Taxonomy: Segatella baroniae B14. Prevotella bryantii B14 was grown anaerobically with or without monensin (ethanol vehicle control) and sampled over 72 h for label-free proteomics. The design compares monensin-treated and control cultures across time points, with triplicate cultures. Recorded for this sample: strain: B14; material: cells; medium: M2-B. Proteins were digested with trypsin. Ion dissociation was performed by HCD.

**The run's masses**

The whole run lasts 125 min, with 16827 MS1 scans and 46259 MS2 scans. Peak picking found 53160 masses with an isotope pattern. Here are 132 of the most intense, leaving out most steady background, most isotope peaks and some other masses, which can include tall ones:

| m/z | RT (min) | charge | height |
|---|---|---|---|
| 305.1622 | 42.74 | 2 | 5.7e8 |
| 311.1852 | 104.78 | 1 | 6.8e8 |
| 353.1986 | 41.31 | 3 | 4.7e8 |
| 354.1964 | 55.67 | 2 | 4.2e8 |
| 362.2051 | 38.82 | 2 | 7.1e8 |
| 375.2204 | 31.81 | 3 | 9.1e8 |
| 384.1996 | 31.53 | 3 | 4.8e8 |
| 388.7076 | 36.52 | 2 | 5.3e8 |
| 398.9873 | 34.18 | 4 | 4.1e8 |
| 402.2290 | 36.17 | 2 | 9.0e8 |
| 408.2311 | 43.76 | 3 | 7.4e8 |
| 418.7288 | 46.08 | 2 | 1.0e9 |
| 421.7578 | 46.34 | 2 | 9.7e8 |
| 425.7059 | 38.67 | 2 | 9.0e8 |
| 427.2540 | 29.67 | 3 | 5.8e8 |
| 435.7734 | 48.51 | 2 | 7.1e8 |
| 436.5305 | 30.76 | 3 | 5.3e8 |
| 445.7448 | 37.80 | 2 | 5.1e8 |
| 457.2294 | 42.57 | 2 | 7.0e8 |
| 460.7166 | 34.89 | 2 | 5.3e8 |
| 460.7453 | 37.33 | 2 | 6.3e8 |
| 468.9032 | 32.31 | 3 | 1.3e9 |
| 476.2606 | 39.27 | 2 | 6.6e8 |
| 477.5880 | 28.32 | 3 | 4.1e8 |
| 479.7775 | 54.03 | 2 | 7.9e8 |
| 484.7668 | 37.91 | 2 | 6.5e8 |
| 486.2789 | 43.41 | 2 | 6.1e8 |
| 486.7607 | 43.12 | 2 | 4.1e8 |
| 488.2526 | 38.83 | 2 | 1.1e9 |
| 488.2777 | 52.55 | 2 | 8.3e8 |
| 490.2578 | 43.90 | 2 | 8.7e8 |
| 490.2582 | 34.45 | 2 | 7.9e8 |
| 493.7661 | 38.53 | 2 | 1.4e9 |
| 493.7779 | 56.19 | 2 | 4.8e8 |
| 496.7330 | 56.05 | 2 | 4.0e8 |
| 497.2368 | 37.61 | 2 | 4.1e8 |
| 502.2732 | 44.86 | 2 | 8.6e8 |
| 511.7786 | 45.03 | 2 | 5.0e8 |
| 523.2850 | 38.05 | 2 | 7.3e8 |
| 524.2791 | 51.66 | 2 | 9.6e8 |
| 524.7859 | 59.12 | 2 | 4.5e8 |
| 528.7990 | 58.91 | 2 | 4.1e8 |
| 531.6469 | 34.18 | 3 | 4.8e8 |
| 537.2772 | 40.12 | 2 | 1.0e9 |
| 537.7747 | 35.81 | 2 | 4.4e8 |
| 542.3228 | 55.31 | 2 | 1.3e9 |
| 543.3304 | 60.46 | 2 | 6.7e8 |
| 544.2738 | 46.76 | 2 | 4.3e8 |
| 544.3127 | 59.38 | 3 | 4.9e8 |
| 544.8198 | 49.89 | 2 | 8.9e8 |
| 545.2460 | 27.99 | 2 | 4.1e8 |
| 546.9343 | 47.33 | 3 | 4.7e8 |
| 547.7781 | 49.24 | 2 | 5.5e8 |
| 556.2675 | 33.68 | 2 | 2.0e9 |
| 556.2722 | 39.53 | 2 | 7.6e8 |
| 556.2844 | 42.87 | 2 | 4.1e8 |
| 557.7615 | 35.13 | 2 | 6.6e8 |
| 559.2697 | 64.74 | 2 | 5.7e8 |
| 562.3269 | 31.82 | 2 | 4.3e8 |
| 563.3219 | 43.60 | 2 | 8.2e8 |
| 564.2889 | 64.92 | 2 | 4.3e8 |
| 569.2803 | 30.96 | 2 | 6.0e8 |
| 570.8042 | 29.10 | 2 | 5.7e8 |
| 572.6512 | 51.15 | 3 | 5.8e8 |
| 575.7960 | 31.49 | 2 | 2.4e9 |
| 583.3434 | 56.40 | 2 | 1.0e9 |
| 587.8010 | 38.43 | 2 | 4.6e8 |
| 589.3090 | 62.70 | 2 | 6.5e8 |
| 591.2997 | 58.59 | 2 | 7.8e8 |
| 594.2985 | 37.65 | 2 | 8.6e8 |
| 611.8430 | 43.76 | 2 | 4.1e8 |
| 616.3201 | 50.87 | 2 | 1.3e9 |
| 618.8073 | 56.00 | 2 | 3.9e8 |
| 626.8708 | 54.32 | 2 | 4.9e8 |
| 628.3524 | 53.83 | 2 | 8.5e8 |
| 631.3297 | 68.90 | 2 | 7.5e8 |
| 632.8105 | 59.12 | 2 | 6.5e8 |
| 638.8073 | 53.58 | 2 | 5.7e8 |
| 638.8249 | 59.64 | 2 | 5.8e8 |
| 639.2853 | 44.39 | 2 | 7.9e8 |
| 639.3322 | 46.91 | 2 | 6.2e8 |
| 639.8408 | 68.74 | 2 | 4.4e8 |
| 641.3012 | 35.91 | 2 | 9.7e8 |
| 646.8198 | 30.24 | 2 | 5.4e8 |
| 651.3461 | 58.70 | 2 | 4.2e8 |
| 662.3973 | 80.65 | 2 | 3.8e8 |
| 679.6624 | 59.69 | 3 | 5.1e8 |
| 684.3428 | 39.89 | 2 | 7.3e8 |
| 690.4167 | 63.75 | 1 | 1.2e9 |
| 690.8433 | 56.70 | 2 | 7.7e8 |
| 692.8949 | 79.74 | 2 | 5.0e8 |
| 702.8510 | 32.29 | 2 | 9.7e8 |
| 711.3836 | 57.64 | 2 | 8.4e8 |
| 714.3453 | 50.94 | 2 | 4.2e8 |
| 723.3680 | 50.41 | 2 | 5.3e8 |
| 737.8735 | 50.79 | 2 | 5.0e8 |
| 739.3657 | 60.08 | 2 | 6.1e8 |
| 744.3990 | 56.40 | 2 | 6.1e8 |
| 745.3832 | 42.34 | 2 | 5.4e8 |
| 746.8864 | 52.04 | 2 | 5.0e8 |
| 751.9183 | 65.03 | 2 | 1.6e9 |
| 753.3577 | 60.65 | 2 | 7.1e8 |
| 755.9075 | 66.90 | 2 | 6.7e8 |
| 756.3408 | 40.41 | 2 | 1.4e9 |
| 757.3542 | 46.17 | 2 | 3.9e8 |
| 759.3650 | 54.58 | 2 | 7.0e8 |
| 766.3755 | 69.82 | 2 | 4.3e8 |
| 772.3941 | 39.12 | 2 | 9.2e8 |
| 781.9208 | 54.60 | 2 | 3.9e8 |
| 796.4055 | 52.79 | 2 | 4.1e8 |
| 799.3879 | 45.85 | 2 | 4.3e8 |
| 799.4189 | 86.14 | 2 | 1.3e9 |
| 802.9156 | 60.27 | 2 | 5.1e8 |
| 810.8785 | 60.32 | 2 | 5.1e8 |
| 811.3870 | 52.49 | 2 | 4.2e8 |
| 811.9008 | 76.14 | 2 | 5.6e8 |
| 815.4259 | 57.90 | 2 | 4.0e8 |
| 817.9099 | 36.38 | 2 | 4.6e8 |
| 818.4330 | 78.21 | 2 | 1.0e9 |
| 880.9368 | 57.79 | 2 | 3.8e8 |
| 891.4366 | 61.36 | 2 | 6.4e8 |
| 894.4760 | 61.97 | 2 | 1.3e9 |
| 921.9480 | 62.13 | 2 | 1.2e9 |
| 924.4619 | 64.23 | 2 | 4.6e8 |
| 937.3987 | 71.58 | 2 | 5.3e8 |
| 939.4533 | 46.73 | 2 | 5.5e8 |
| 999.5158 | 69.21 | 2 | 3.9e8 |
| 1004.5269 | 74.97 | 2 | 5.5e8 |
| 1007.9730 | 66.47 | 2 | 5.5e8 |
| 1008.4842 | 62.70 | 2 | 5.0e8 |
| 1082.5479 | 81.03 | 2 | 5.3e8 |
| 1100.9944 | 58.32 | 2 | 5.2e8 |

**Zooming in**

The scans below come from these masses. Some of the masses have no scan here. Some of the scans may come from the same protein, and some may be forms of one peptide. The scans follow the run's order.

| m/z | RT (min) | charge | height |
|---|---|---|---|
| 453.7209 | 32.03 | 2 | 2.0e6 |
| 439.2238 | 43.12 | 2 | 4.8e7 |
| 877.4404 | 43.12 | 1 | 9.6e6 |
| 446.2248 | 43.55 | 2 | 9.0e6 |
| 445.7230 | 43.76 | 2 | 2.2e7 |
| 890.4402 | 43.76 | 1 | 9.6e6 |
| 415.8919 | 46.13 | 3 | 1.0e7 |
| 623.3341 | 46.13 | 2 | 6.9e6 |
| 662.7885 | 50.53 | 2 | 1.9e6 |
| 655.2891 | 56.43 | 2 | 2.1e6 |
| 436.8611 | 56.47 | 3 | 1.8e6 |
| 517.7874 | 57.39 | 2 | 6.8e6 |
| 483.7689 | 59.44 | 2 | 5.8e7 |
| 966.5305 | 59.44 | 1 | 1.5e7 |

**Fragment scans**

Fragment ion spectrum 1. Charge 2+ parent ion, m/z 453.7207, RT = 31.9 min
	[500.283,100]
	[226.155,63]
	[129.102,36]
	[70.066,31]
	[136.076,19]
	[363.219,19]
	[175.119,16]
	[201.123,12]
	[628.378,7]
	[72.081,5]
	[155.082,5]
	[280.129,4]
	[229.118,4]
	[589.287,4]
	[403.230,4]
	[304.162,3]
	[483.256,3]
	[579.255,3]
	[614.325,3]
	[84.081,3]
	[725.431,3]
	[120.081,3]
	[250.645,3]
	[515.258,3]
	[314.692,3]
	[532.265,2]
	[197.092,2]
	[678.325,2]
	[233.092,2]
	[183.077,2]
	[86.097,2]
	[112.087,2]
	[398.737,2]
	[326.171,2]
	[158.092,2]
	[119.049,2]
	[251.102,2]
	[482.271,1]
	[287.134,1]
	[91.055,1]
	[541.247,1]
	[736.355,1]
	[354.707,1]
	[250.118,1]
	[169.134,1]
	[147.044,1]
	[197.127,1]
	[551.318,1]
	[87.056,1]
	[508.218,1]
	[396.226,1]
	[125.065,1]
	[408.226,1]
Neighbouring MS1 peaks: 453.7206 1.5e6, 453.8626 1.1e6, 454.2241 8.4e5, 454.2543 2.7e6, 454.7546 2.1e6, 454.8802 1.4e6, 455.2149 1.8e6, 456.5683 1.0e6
Peptide matches:
1) DIVAM[+15.9949]EGR - strong
Source protein: Purine nucleoside phosphorylase (PBR_0312, D8E086, Segatella baroniae)
What each peak is:
* 72.081 = imm V
* 86.097 = imm L/I
* 112.087 = imm R-NH3
* 158.092 = y_1-NH3
* 175.119 = y_1
* 201.123 = a_2
* 229.118 = b_2
* 508.218 = y_4
* 515.258 = y_5-CH4SO
* 579.255 = y_5
* 614.325 = y_6-CH4SO
* 678.325 = y_6

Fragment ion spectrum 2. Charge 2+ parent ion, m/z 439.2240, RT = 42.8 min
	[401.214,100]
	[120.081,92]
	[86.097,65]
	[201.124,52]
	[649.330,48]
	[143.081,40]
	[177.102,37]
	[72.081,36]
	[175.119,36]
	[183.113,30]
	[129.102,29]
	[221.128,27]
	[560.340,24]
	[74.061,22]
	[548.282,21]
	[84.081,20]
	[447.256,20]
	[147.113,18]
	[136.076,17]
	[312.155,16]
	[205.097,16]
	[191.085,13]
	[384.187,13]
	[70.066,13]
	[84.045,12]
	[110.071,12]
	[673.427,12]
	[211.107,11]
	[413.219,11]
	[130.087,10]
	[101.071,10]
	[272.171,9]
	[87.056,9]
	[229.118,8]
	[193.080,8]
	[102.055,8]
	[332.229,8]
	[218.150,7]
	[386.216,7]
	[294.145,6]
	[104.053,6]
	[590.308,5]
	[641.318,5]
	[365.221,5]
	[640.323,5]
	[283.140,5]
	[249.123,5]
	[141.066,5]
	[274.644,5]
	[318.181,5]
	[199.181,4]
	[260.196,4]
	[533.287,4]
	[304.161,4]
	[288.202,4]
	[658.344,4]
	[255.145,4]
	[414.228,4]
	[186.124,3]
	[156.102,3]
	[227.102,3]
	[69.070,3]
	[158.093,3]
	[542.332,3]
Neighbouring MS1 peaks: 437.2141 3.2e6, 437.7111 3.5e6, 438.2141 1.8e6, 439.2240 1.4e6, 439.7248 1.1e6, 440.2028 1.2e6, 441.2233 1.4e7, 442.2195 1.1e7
Peptide matches:
1) EVTFPER - strong
Source protein: Purine nucleoside phosphorylase (PBR_0312, D8E086, Segatella baroniae)
What each peak is:
* 70.066 = imm P
* 72.081 = imm V
* 74.061 = imm T
* 84.045 = imm E-H2O
* 102.055 = a_1
* 120.081 = imm F
* 158.093 = y_1-NH3
* 175.119 = y_1
* 201.124 = a_2
* 211.107 = b_2-H2O
* 221.128 = internal TF-CO
* 227.102 = internal PE
* 229.118 = b_2
* 249.123 = internal TF
* 274.644 = y_4++
* 304.161 = y_2
* 312.155 = b_3-H2O
* 384.187 = y_3-NH3
* 401.214 = y_3
* 548.282 = y_4
* 649.330 = y_5

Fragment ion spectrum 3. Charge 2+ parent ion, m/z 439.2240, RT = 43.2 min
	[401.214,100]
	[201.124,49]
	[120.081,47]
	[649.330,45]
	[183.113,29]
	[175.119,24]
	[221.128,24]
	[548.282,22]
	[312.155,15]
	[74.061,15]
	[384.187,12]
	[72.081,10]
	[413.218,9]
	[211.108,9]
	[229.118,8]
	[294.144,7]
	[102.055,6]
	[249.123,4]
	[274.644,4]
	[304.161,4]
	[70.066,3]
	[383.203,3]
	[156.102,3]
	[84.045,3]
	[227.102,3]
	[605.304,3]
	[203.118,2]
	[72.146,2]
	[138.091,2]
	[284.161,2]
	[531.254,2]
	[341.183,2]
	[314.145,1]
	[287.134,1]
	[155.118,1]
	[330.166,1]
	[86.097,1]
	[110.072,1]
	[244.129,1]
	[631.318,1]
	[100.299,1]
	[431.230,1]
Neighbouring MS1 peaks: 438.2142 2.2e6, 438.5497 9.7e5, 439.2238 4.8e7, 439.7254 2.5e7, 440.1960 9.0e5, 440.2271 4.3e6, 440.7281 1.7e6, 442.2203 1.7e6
The same precursor as scan 2 and at about the same time. The peaks in common include that scan's b_2, y_1, y_2, y_3, y_4, y_4++ and y_5.
Peptide matches:
1) EVTFPER - very strong
Source protein: Purine nucleoside phosphorylase (PBR_0312, D8E086, Segatella baroniae)
What each peak is:
* 70.066 = imm P
* 72.081 = imm V
* 74.061 = imm T
* 84.045 = imm E-H2O
* 102.055 = a_1
* 120.081 = imm F
* 175.119 = y_1
* 201.124 = a_2
* 211.108 = b_2-H2O
* 221.128 = internal TF-CO
* 227.102 = internal PE
* 229.118 = b_2
* 249.123 = internal TF
* 274.644 = y_4++
* 287.134 = y_2-NH3
* 304.161 = y_2
* 312.155 = b_3-H2O
* 330.166 = b_3
* 383.203 = y_3-H2O
* 384.187 = y_3-NH3
* 401.214 = y_3
* 531.254 = y_4-NH3
* 548.282 = y_4
* 631.318 = y_5-H2O
* 649.330 = y_5

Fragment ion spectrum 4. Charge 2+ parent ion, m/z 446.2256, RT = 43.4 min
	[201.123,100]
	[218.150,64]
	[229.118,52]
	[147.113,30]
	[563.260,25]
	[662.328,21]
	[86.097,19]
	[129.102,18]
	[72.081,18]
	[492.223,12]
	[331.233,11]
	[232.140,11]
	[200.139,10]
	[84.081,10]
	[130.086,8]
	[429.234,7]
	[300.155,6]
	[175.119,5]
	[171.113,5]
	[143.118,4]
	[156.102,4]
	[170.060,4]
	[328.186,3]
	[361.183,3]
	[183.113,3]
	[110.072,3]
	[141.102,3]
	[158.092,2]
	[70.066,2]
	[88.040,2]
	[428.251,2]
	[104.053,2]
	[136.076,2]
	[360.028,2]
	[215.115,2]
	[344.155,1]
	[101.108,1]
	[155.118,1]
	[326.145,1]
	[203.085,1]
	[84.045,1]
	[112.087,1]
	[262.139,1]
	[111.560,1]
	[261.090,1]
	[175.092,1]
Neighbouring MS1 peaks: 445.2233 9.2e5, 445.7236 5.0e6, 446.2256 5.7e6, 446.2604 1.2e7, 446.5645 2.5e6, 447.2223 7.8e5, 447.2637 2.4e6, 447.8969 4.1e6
Peptide matches:
1) DIVAMEGR isolated at M+1 - very strong
Source protein: Purine nucleoside phosphorylase (PBR_0312, D8E086, Segatella baroniae)
What each peak is:
* 72.081 = imm V
* 84.045 = imm E-H2O
* 86.097 = imm L/I
* 88.040 = a_1
* 104.053 = imm M
* 112.087 = imm R-NH3
* 143.118 = internal VA-CO
* 158.092 = y_1-NH3
* 171.113 = internal VA
* 175.092 = internal AM-CO
* 175.119 = y_1
* 201.123 = a_2
* 203.085 = internal AM
* 215.115 = y_2-NH3
* 229.118 = b_2
* 232.140 = y_2
* 261.090 = internal ME
* 328.186 = b_3
* 344.155 = y_3-NH3
* 361.183 = y_3
* 492.223 = y_4
* 563.260 = y_5
* 662.328 = y_6

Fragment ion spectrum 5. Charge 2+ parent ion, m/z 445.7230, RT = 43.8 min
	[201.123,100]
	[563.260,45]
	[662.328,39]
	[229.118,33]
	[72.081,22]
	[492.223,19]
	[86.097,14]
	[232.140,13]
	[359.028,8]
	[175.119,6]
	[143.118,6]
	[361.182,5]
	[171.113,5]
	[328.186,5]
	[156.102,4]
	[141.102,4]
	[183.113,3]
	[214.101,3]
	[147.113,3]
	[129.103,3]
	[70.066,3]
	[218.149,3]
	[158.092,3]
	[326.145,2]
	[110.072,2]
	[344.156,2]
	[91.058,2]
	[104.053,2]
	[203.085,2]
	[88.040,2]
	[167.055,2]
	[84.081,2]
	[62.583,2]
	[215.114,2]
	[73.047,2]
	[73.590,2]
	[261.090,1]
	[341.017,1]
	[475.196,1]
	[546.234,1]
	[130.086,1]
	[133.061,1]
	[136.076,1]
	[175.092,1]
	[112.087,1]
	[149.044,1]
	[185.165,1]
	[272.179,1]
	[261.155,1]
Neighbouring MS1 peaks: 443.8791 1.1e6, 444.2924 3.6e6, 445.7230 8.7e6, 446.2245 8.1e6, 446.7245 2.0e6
Relative to scan 1, this peptide measures about 16.00 Da lighter. Recurring here: scan 1's b_2 and y_1. Moved by the same mass: scan 1's y_4 to 492.223, y_5 to 563.260, y_6 to 662.328.
Peptide matches:
1) DIVAMEGR - very strong
Source protein: Purine nucleoside phosphorylase (PBR_0312, D8E086, Segatella baroniae)
What each peak is:
* 72.081 = imm V
* 86.097 = imm L/I
* 88.040 = a_1
* 104.053 = imm M
* 112.087 = imm R-NH3
* 143.118 = internal VA-CO
* 158.092 = y_1-NH3
* 171.113 = internal VA
* 175.092 = internal AM-CO
* 175.119 = y_1
* 201.123 = a_2
* 203.085 = internal AM
* 215.114 = y_2-NH3
* 229.118 = b_2
* 232.140 = y_2
* 261.090 = internal ME
* 328.186 = b_3
* 344.156 = y_3-NH3
* 361.182 = y_3
* 475.196 = y_4-NH3
* 492.223 = y_4
* 546.234 = y_5-NH3
* 563.260 = y_5
* 662.328 = y_6

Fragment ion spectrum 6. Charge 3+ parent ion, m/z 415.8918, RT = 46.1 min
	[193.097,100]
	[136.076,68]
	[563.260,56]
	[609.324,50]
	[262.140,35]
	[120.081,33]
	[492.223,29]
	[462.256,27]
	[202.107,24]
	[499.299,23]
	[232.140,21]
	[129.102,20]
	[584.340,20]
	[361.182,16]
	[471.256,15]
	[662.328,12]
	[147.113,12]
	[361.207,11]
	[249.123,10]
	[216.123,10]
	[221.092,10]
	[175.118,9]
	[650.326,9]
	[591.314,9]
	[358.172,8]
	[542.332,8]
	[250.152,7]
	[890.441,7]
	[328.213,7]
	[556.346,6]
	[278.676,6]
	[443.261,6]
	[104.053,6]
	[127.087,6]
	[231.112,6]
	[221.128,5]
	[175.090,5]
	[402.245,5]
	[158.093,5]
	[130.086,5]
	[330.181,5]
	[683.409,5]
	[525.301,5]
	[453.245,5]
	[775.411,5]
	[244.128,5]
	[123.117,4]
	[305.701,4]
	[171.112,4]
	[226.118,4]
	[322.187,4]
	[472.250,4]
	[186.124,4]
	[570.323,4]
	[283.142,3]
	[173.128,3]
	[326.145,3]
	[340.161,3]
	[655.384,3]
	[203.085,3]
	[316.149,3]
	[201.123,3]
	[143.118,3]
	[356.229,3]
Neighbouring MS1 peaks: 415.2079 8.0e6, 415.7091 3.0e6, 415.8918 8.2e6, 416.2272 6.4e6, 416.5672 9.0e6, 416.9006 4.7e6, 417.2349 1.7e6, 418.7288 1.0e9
Compared with scan 5, this peptide measures about 355.22 Da heavier. The peaks in common include scan 5's y_1, y_2, y_3, y_4, y_5 and y_6. Shifted by that mass: that scan's b_2 to 584.340 (b_6 here), b_3 to 683.409 (b_7 here).
Peptide matches:
1) LGGKDIVAMEGR - very strong
Source protein: Purine nucleoside phosphorylase (PBR_0312, D8E086, Segatella baroniae)
What each peak is:
* 104.053 = imm M
* 143.118 = a_2
* 158.093 = y_1-NH3
* 171.112 = b_2
* 175.118 = y_1
* 232.140 = y_2
* 356.229 = b_4
* 358.172 = internal GGKD
* 361.182 = y_3
* 443.261 = a_5
* 453.245 = b_5-H2O
* 471.256 = b_5
* 492.223 = y_4
* 556.346 = a_6
* 563.260 = y_5
* 584.340 = b_6
* 662.328 = y_6
* 683.409 = b_7
* 775.411 = y_7
* 890.441 = y_8
Further peaks fit a co-eluting peptide: LAHVDGGVPNIR [z=3] - b_3 322.187, y_3 402.245, y_4 499.299, b_7 650.326, y_6 655.384

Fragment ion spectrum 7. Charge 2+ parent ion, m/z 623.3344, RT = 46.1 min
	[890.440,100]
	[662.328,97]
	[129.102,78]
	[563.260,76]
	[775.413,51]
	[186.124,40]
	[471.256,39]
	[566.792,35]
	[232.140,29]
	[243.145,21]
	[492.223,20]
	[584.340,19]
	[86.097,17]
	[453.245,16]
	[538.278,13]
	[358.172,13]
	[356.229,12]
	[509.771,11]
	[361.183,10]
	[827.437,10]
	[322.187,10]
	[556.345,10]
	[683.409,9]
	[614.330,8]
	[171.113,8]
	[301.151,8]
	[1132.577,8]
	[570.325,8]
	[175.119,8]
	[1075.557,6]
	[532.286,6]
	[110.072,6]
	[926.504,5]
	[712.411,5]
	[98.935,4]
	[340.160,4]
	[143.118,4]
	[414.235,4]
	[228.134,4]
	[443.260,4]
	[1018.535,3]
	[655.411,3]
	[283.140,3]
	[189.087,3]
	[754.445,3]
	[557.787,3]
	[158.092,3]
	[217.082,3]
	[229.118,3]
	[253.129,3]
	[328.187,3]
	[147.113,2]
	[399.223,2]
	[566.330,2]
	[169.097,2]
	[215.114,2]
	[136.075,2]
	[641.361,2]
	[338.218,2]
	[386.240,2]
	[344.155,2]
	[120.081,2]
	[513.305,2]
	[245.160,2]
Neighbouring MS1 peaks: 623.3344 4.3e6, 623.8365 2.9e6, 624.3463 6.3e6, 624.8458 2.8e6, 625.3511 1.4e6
Same neutral mass as scan 6, at another charge and at about the same time. The peaks in common include scan 6's y_1, y_2, y_3, y_4, y_5, y_6, y_7 and y_8.
Peptide matches:
1) LGGKDIVAMEGR - very strong
Source protein: Purine nucleoside phosphorylase (PBR_0312, D8E086, Segatella baroniae)
What each peak is:
* 86.097 = imm L/I
* 143.118 = a_2
* 158.092 = y_1-NH3
* 171.113 = b_2
* 175.119 = y_1
* 186.124 = internal GK
* 215.114 = y_2-NH3
* 228.134 = b_3
* 229.118 = internal DI
* 232.140 = y_2
* 243.145 = internal GGK
* 301.151 = internal GKD
* 328.187 = internal DIV
* 338.218 = b_4-H2O
* 344.155 = y_3-NH3
* 356.229 = b_4
* 358.172 = internal GGKD
* 361.183 = y_3
* 399.223 = internal DIVA
* 414.235 = internal GKDI
* 443.260 = a_5
* 453.245 = b_5-H2O
* 471.256 = b_5
* 492.223 = y_4
* 509.771 = y_9++
* 538.278 = y_10++
* 556.345 = a_6
* 557.787 = y_11-H2O++
* 563.260 = y_5
* 566.330 = b_6-H2O
* 566.792 = y_11++
* 584.340 = b_6
* 614.330 = precursor-H2O++
* 655.411 = a_7
* 662.328 = y_6
* 683.409 = b_7
* 754.445 = b_8
* 775.413 = y_7
* 890.440 = y_8
* 1018.535 = y_9
* 1075.557 = y_10
* 1132.577 = y_11

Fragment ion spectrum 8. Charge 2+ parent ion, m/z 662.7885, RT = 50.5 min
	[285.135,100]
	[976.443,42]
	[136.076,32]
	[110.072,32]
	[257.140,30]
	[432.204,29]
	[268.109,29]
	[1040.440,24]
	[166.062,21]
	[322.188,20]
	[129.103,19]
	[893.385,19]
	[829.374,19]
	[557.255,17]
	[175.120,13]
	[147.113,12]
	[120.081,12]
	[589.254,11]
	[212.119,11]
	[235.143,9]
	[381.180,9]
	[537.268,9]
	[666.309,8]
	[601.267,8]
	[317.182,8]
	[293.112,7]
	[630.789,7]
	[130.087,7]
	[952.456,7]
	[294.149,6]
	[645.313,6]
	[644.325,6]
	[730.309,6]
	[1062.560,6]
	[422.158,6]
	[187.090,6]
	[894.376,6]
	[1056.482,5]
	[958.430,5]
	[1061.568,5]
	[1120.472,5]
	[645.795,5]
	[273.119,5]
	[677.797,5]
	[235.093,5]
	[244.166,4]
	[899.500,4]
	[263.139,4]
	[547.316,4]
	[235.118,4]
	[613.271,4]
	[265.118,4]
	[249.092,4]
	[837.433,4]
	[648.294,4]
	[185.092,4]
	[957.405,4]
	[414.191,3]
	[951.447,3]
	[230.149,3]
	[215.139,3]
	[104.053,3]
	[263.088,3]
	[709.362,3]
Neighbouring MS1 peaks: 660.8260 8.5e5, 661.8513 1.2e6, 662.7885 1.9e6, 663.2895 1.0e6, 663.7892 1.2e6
Peptide matches:
1) FHFYEGYSM[+15.9949]K - very strong
Source protein: Purine nucleoside phosphorylase (PBR_0312, D8E086, Segatella baroniae)
What each peak is:
* 104.053 = imm M
* 110.072 = imm H
* 120.081 = imm F
* 129.103 = y_1-H2O
* 130.087 = y_1-NH3
* 136.076 = imm Y
* 147.113 = y_1
* 230.149 = y_2-CH4SO
* 257.140 = a_2
* 265.118 = internal YE-CO
* 285.135 = b_2
* 293.112 = internal YE
* 294.149 = y_2
* 317.182 = y_3-CH4SO
* 381.180 = y_3
* 414.191 = b_3-H2O
* 432.204 = b_3
* 537.268 = y_5-CH4SO
* 557.255 = y_9-CH4SO++
* 589.254 = y_9++
* 601.267 = y_5
* 630.789 = precursor-CH4SO++
* 666.309 = y_6-CH4SO
* 730.309 = y_6
* 829.374 = y_7-CH4SO
* 976.443 = y_8-CH4SO
* 1040.440 = y_8

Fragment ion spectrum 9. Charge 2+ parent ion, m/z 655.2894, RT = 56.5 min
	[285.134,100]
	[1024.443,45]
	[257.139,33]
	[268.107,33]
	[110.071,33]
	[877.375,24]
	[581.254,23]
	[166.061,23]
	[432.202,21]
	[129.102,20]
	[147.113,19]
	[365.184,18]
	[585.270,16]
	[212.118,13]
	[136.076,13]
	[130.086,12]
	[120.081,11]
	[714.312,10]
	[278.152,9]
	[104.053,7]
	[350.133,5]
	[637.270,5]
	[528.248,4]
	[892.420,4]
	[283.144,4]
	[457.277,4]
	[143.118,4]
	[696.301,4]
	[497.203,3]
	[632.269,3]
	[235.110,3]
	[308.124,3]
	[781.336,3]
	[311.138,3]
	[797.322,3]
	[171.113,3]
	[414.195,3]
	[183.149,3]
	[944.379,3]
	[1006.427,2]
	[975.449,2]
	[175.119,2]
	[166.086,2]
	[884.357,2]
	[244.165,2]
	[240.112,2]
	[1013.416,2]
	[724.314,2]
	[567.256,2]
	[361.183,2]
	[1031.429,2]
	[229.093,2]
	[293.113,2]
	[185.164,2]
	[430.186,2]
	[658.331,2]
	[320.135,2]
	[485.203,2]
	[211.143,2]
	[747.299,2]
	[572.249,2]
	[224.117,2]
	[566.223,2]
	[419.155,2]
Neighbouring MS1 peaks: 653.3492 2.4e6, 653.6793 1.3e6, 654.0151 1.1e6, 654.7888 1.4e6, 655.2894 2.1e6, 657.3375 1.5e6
Peptide matches:
1) FHFYEGYSMK isolated at M+1 - very strong
Source protein: Purine nucleoside phosphorylase (PBR_0312, D8E086, Segatella baroniae)
What each peak is:
* 104.053 = imm M
* 110.071 = imm H
* 120.081 = imm F
* 129.102 = y_1-H2O
* 130.086 = y_1-NH3
* 136.076 = imm Y
* 147.113 = y_1
* 257.139 = a_2
* 278.152 = y_2
* 283.144 = internal FY-CO
* 285.134 = b_2
* 293.113 = internal YE
* 308.124 = internal GYS
* 311.138 = internal FY
* 350.133 = internal YEG
* 365.184 = y_3
* 414.195 = b_3-H2O
* 430.186 = y_7-H2O++
* 432.202 = b_3
* 497.203 = internal FYEG
* 528.248 = y_4
* 567.256 = y_5-H2O
* 572.249 = y_9-H2O++
* 581.254 = y_9++
* 585.270 = y_5
* 696.301 = y_6-H2O
* 714.312 = y_6
* 724.314 = b_5
* 781.336 = b_6
* 877.375 = y_7
* 1006.427 = y_8-H2O
* 1013.416 = b_8-H2O
* 1024.443 = y_8
* 1031.429 = b_8

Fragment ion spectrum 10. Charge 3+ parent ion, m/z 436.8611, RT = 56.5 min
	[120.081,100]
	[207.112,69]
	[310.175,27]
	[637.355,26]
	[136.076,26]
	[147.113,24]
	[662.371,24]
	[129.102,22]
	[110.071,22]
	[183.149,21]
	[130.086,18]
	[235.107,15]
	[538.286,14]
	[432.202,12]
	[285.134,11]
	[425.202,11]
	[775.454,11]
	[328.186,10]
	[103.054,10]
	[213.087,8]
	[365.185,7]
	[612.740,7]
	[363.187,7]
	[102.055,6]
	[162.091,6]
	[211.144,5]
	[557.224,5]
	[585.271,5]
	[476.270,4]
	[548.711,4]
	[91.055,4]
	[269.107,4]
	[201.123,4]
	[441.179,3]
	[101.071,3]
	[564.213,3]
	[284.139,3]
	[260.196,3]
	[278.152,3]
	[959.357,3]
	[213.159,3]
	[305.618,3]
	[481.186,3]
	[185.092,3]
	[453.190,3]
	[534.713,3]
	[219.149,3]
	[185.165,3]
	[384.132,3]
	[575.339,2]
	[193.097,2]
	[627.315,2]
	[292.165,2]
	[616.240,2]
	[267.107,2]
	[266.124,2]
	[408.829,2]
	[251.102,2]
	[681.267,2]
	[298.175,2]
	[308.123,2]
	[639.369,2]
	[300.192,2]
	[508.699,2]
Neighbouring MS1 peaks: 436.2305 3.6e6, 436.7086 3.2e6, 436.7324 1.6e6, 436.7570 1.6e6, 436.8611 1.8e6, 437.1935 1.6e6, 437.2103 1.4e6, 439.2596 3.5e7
Against scan 8, this peptide measures about 16.00 Da lighter. Shared peaks include scan 8's b_2, b_3 and y_1. Moved by the same mass: scan 8's y_2 to 278.152, y_3 to 365.185, y_5 to 585.271.
Peptide matches:
1) FHFYEGYSMK - very strong
Source protein: Purine nucleoside phosphorylase (PBR_0312, D8E086, Segatella baroniae)
What each peak is:
* 102.055 = imm E
* 110.071 = imm H
* 120.081 = imm F
* 129.102 = y_1-H2O
* 130.086 = y_1-NH3
* 136.076 = imm Y
* 147.113 = y_1
* 278.152 = y_2
* 285.134 = b_2
* 308.123 = internal GYS
* 365.185 = y_3
* 432.202 = b_3
* 585.271 = y_5

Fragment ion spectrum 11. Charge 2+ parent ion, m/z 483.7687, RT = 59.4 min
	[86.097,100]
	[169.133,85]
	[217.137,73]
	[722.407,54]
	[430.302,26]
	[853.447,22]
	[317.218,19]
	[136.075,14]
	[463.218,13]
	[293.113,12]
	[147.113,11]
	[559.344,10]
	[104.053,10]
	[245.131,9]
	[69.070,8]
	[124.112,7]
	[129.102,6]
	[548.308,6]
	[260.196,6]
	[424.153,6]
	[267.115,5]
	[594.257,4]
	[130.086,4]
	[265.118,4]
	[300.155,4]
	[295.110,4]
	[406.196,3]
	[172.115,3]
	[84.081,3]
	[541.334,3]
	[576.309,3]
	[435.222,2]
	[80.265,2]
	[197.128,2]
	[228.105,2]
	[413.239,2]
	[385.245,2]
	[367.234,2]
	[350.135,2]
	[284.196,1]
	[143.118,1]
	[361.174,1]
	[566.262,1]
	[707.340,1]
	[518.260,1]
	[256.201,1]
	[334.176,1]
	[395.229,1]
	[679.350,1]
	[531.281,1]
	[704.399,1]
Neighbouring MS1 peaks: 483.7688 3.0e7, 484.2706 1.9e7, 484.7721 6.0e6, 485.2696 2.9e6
Peptide matches:
1) IMYELGIK - very strong
Source protein: Purine nucleoside phosphorylase (PBR_0312, D8E086, Segatella baroniae)
What each peak is:
* 84.081 = imm K-NH3
* 86.097 = imm L/I
* 104.053 = imm M
* 129.102 = y_1-H2O
* 130.086 = y_1-NH3
* 136.075 = imm Y
* 147.113 = y_1
* 217.137 = a_2
* 245.131 = b_2
* 260.196 = y_2
* 265.118 = internal YE-CO
* 267.115 = internal MY-CO
* 284.196 = internal LGI
* 293.113 = internal YE
* 295.110 = internal MY
* 300.155 = internal ELG
* 317.218 = y_3
* 406.196 = internal YEL
* 413.239 = internal ELGI
* 424.153 = internal MYE
* 430.302 = y_4
* 463.218 = internal YELG
* 541.334 = y_5-H2O
* 559.344 = y_5
* 679.350 = a_6
* 704.399 = y_6-H2O
* 707.340 = b_6
* 722.407 = y_6
* 853.447 = y_7

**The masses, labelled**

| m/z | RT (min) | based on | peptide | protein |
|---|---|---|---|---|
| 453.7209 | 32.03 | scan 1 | DIVAM[+15.9949]EGR | Purine nucleoside phosphorylase (D8E086) |
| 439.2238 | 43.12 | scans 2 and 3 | EVTFPER | Purine nucleoside phosphorylase (D8E086) |
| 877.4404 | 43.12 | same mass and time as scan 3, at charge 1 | EVTFPER | Purine nucleoside phosphorylase (D8E086) |
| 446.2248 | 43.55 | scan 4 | DIVAMEGR isolated at M+1 | Purine nucleoside phosphorylase (D8E086) |
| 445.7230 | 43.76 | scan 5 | DIVAMEGR | Purine nucleoside phosphorylase (D8E086) |
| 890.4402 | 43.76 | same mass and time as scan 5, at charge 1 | DIVAMEGR | Purine nucleoside phosphorylase (D8E086) |
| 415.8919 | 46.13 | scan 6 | LGGKDIVAMEGR | Purine nucleoside phosphorylase (D8E086) |
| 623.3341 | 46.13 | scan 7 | LGGKDIVAMEGR | Purine nucleoside phosphorylase (D8E086) |
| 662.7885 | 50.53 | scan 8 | FHFYEGYSM[+15.9949]K | Purine nucleoside phosphorylase (D8E086) |
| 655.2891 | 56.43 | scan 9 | FHFYEGYSMK isolated at M+1 | Purine nucleoside phosphorylase (D8E086) |
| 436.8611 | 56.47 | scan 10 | FHFYEGYSMK | Purine nucleoside phosphorylase (D8E086) |
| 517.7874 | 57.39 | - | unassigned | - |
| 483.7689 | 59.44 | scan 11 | IMYELGIK | Purine nucleoside phosphorylase (D8E086) |
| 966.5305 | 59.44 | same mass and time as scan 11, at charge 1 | IMYELGIK | Purine nucleoside phosphorylase (D8E086) |

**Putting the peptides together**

- Scans 1, 2, 3, 4, 5, 6, 7, 8, 9, 10 and 11: 5 peptides of Purine nucleoside phosphorylase (PBR_0312, D8E086, Segatella baroniae). These scans cover residues 68-104 of its 270 residues.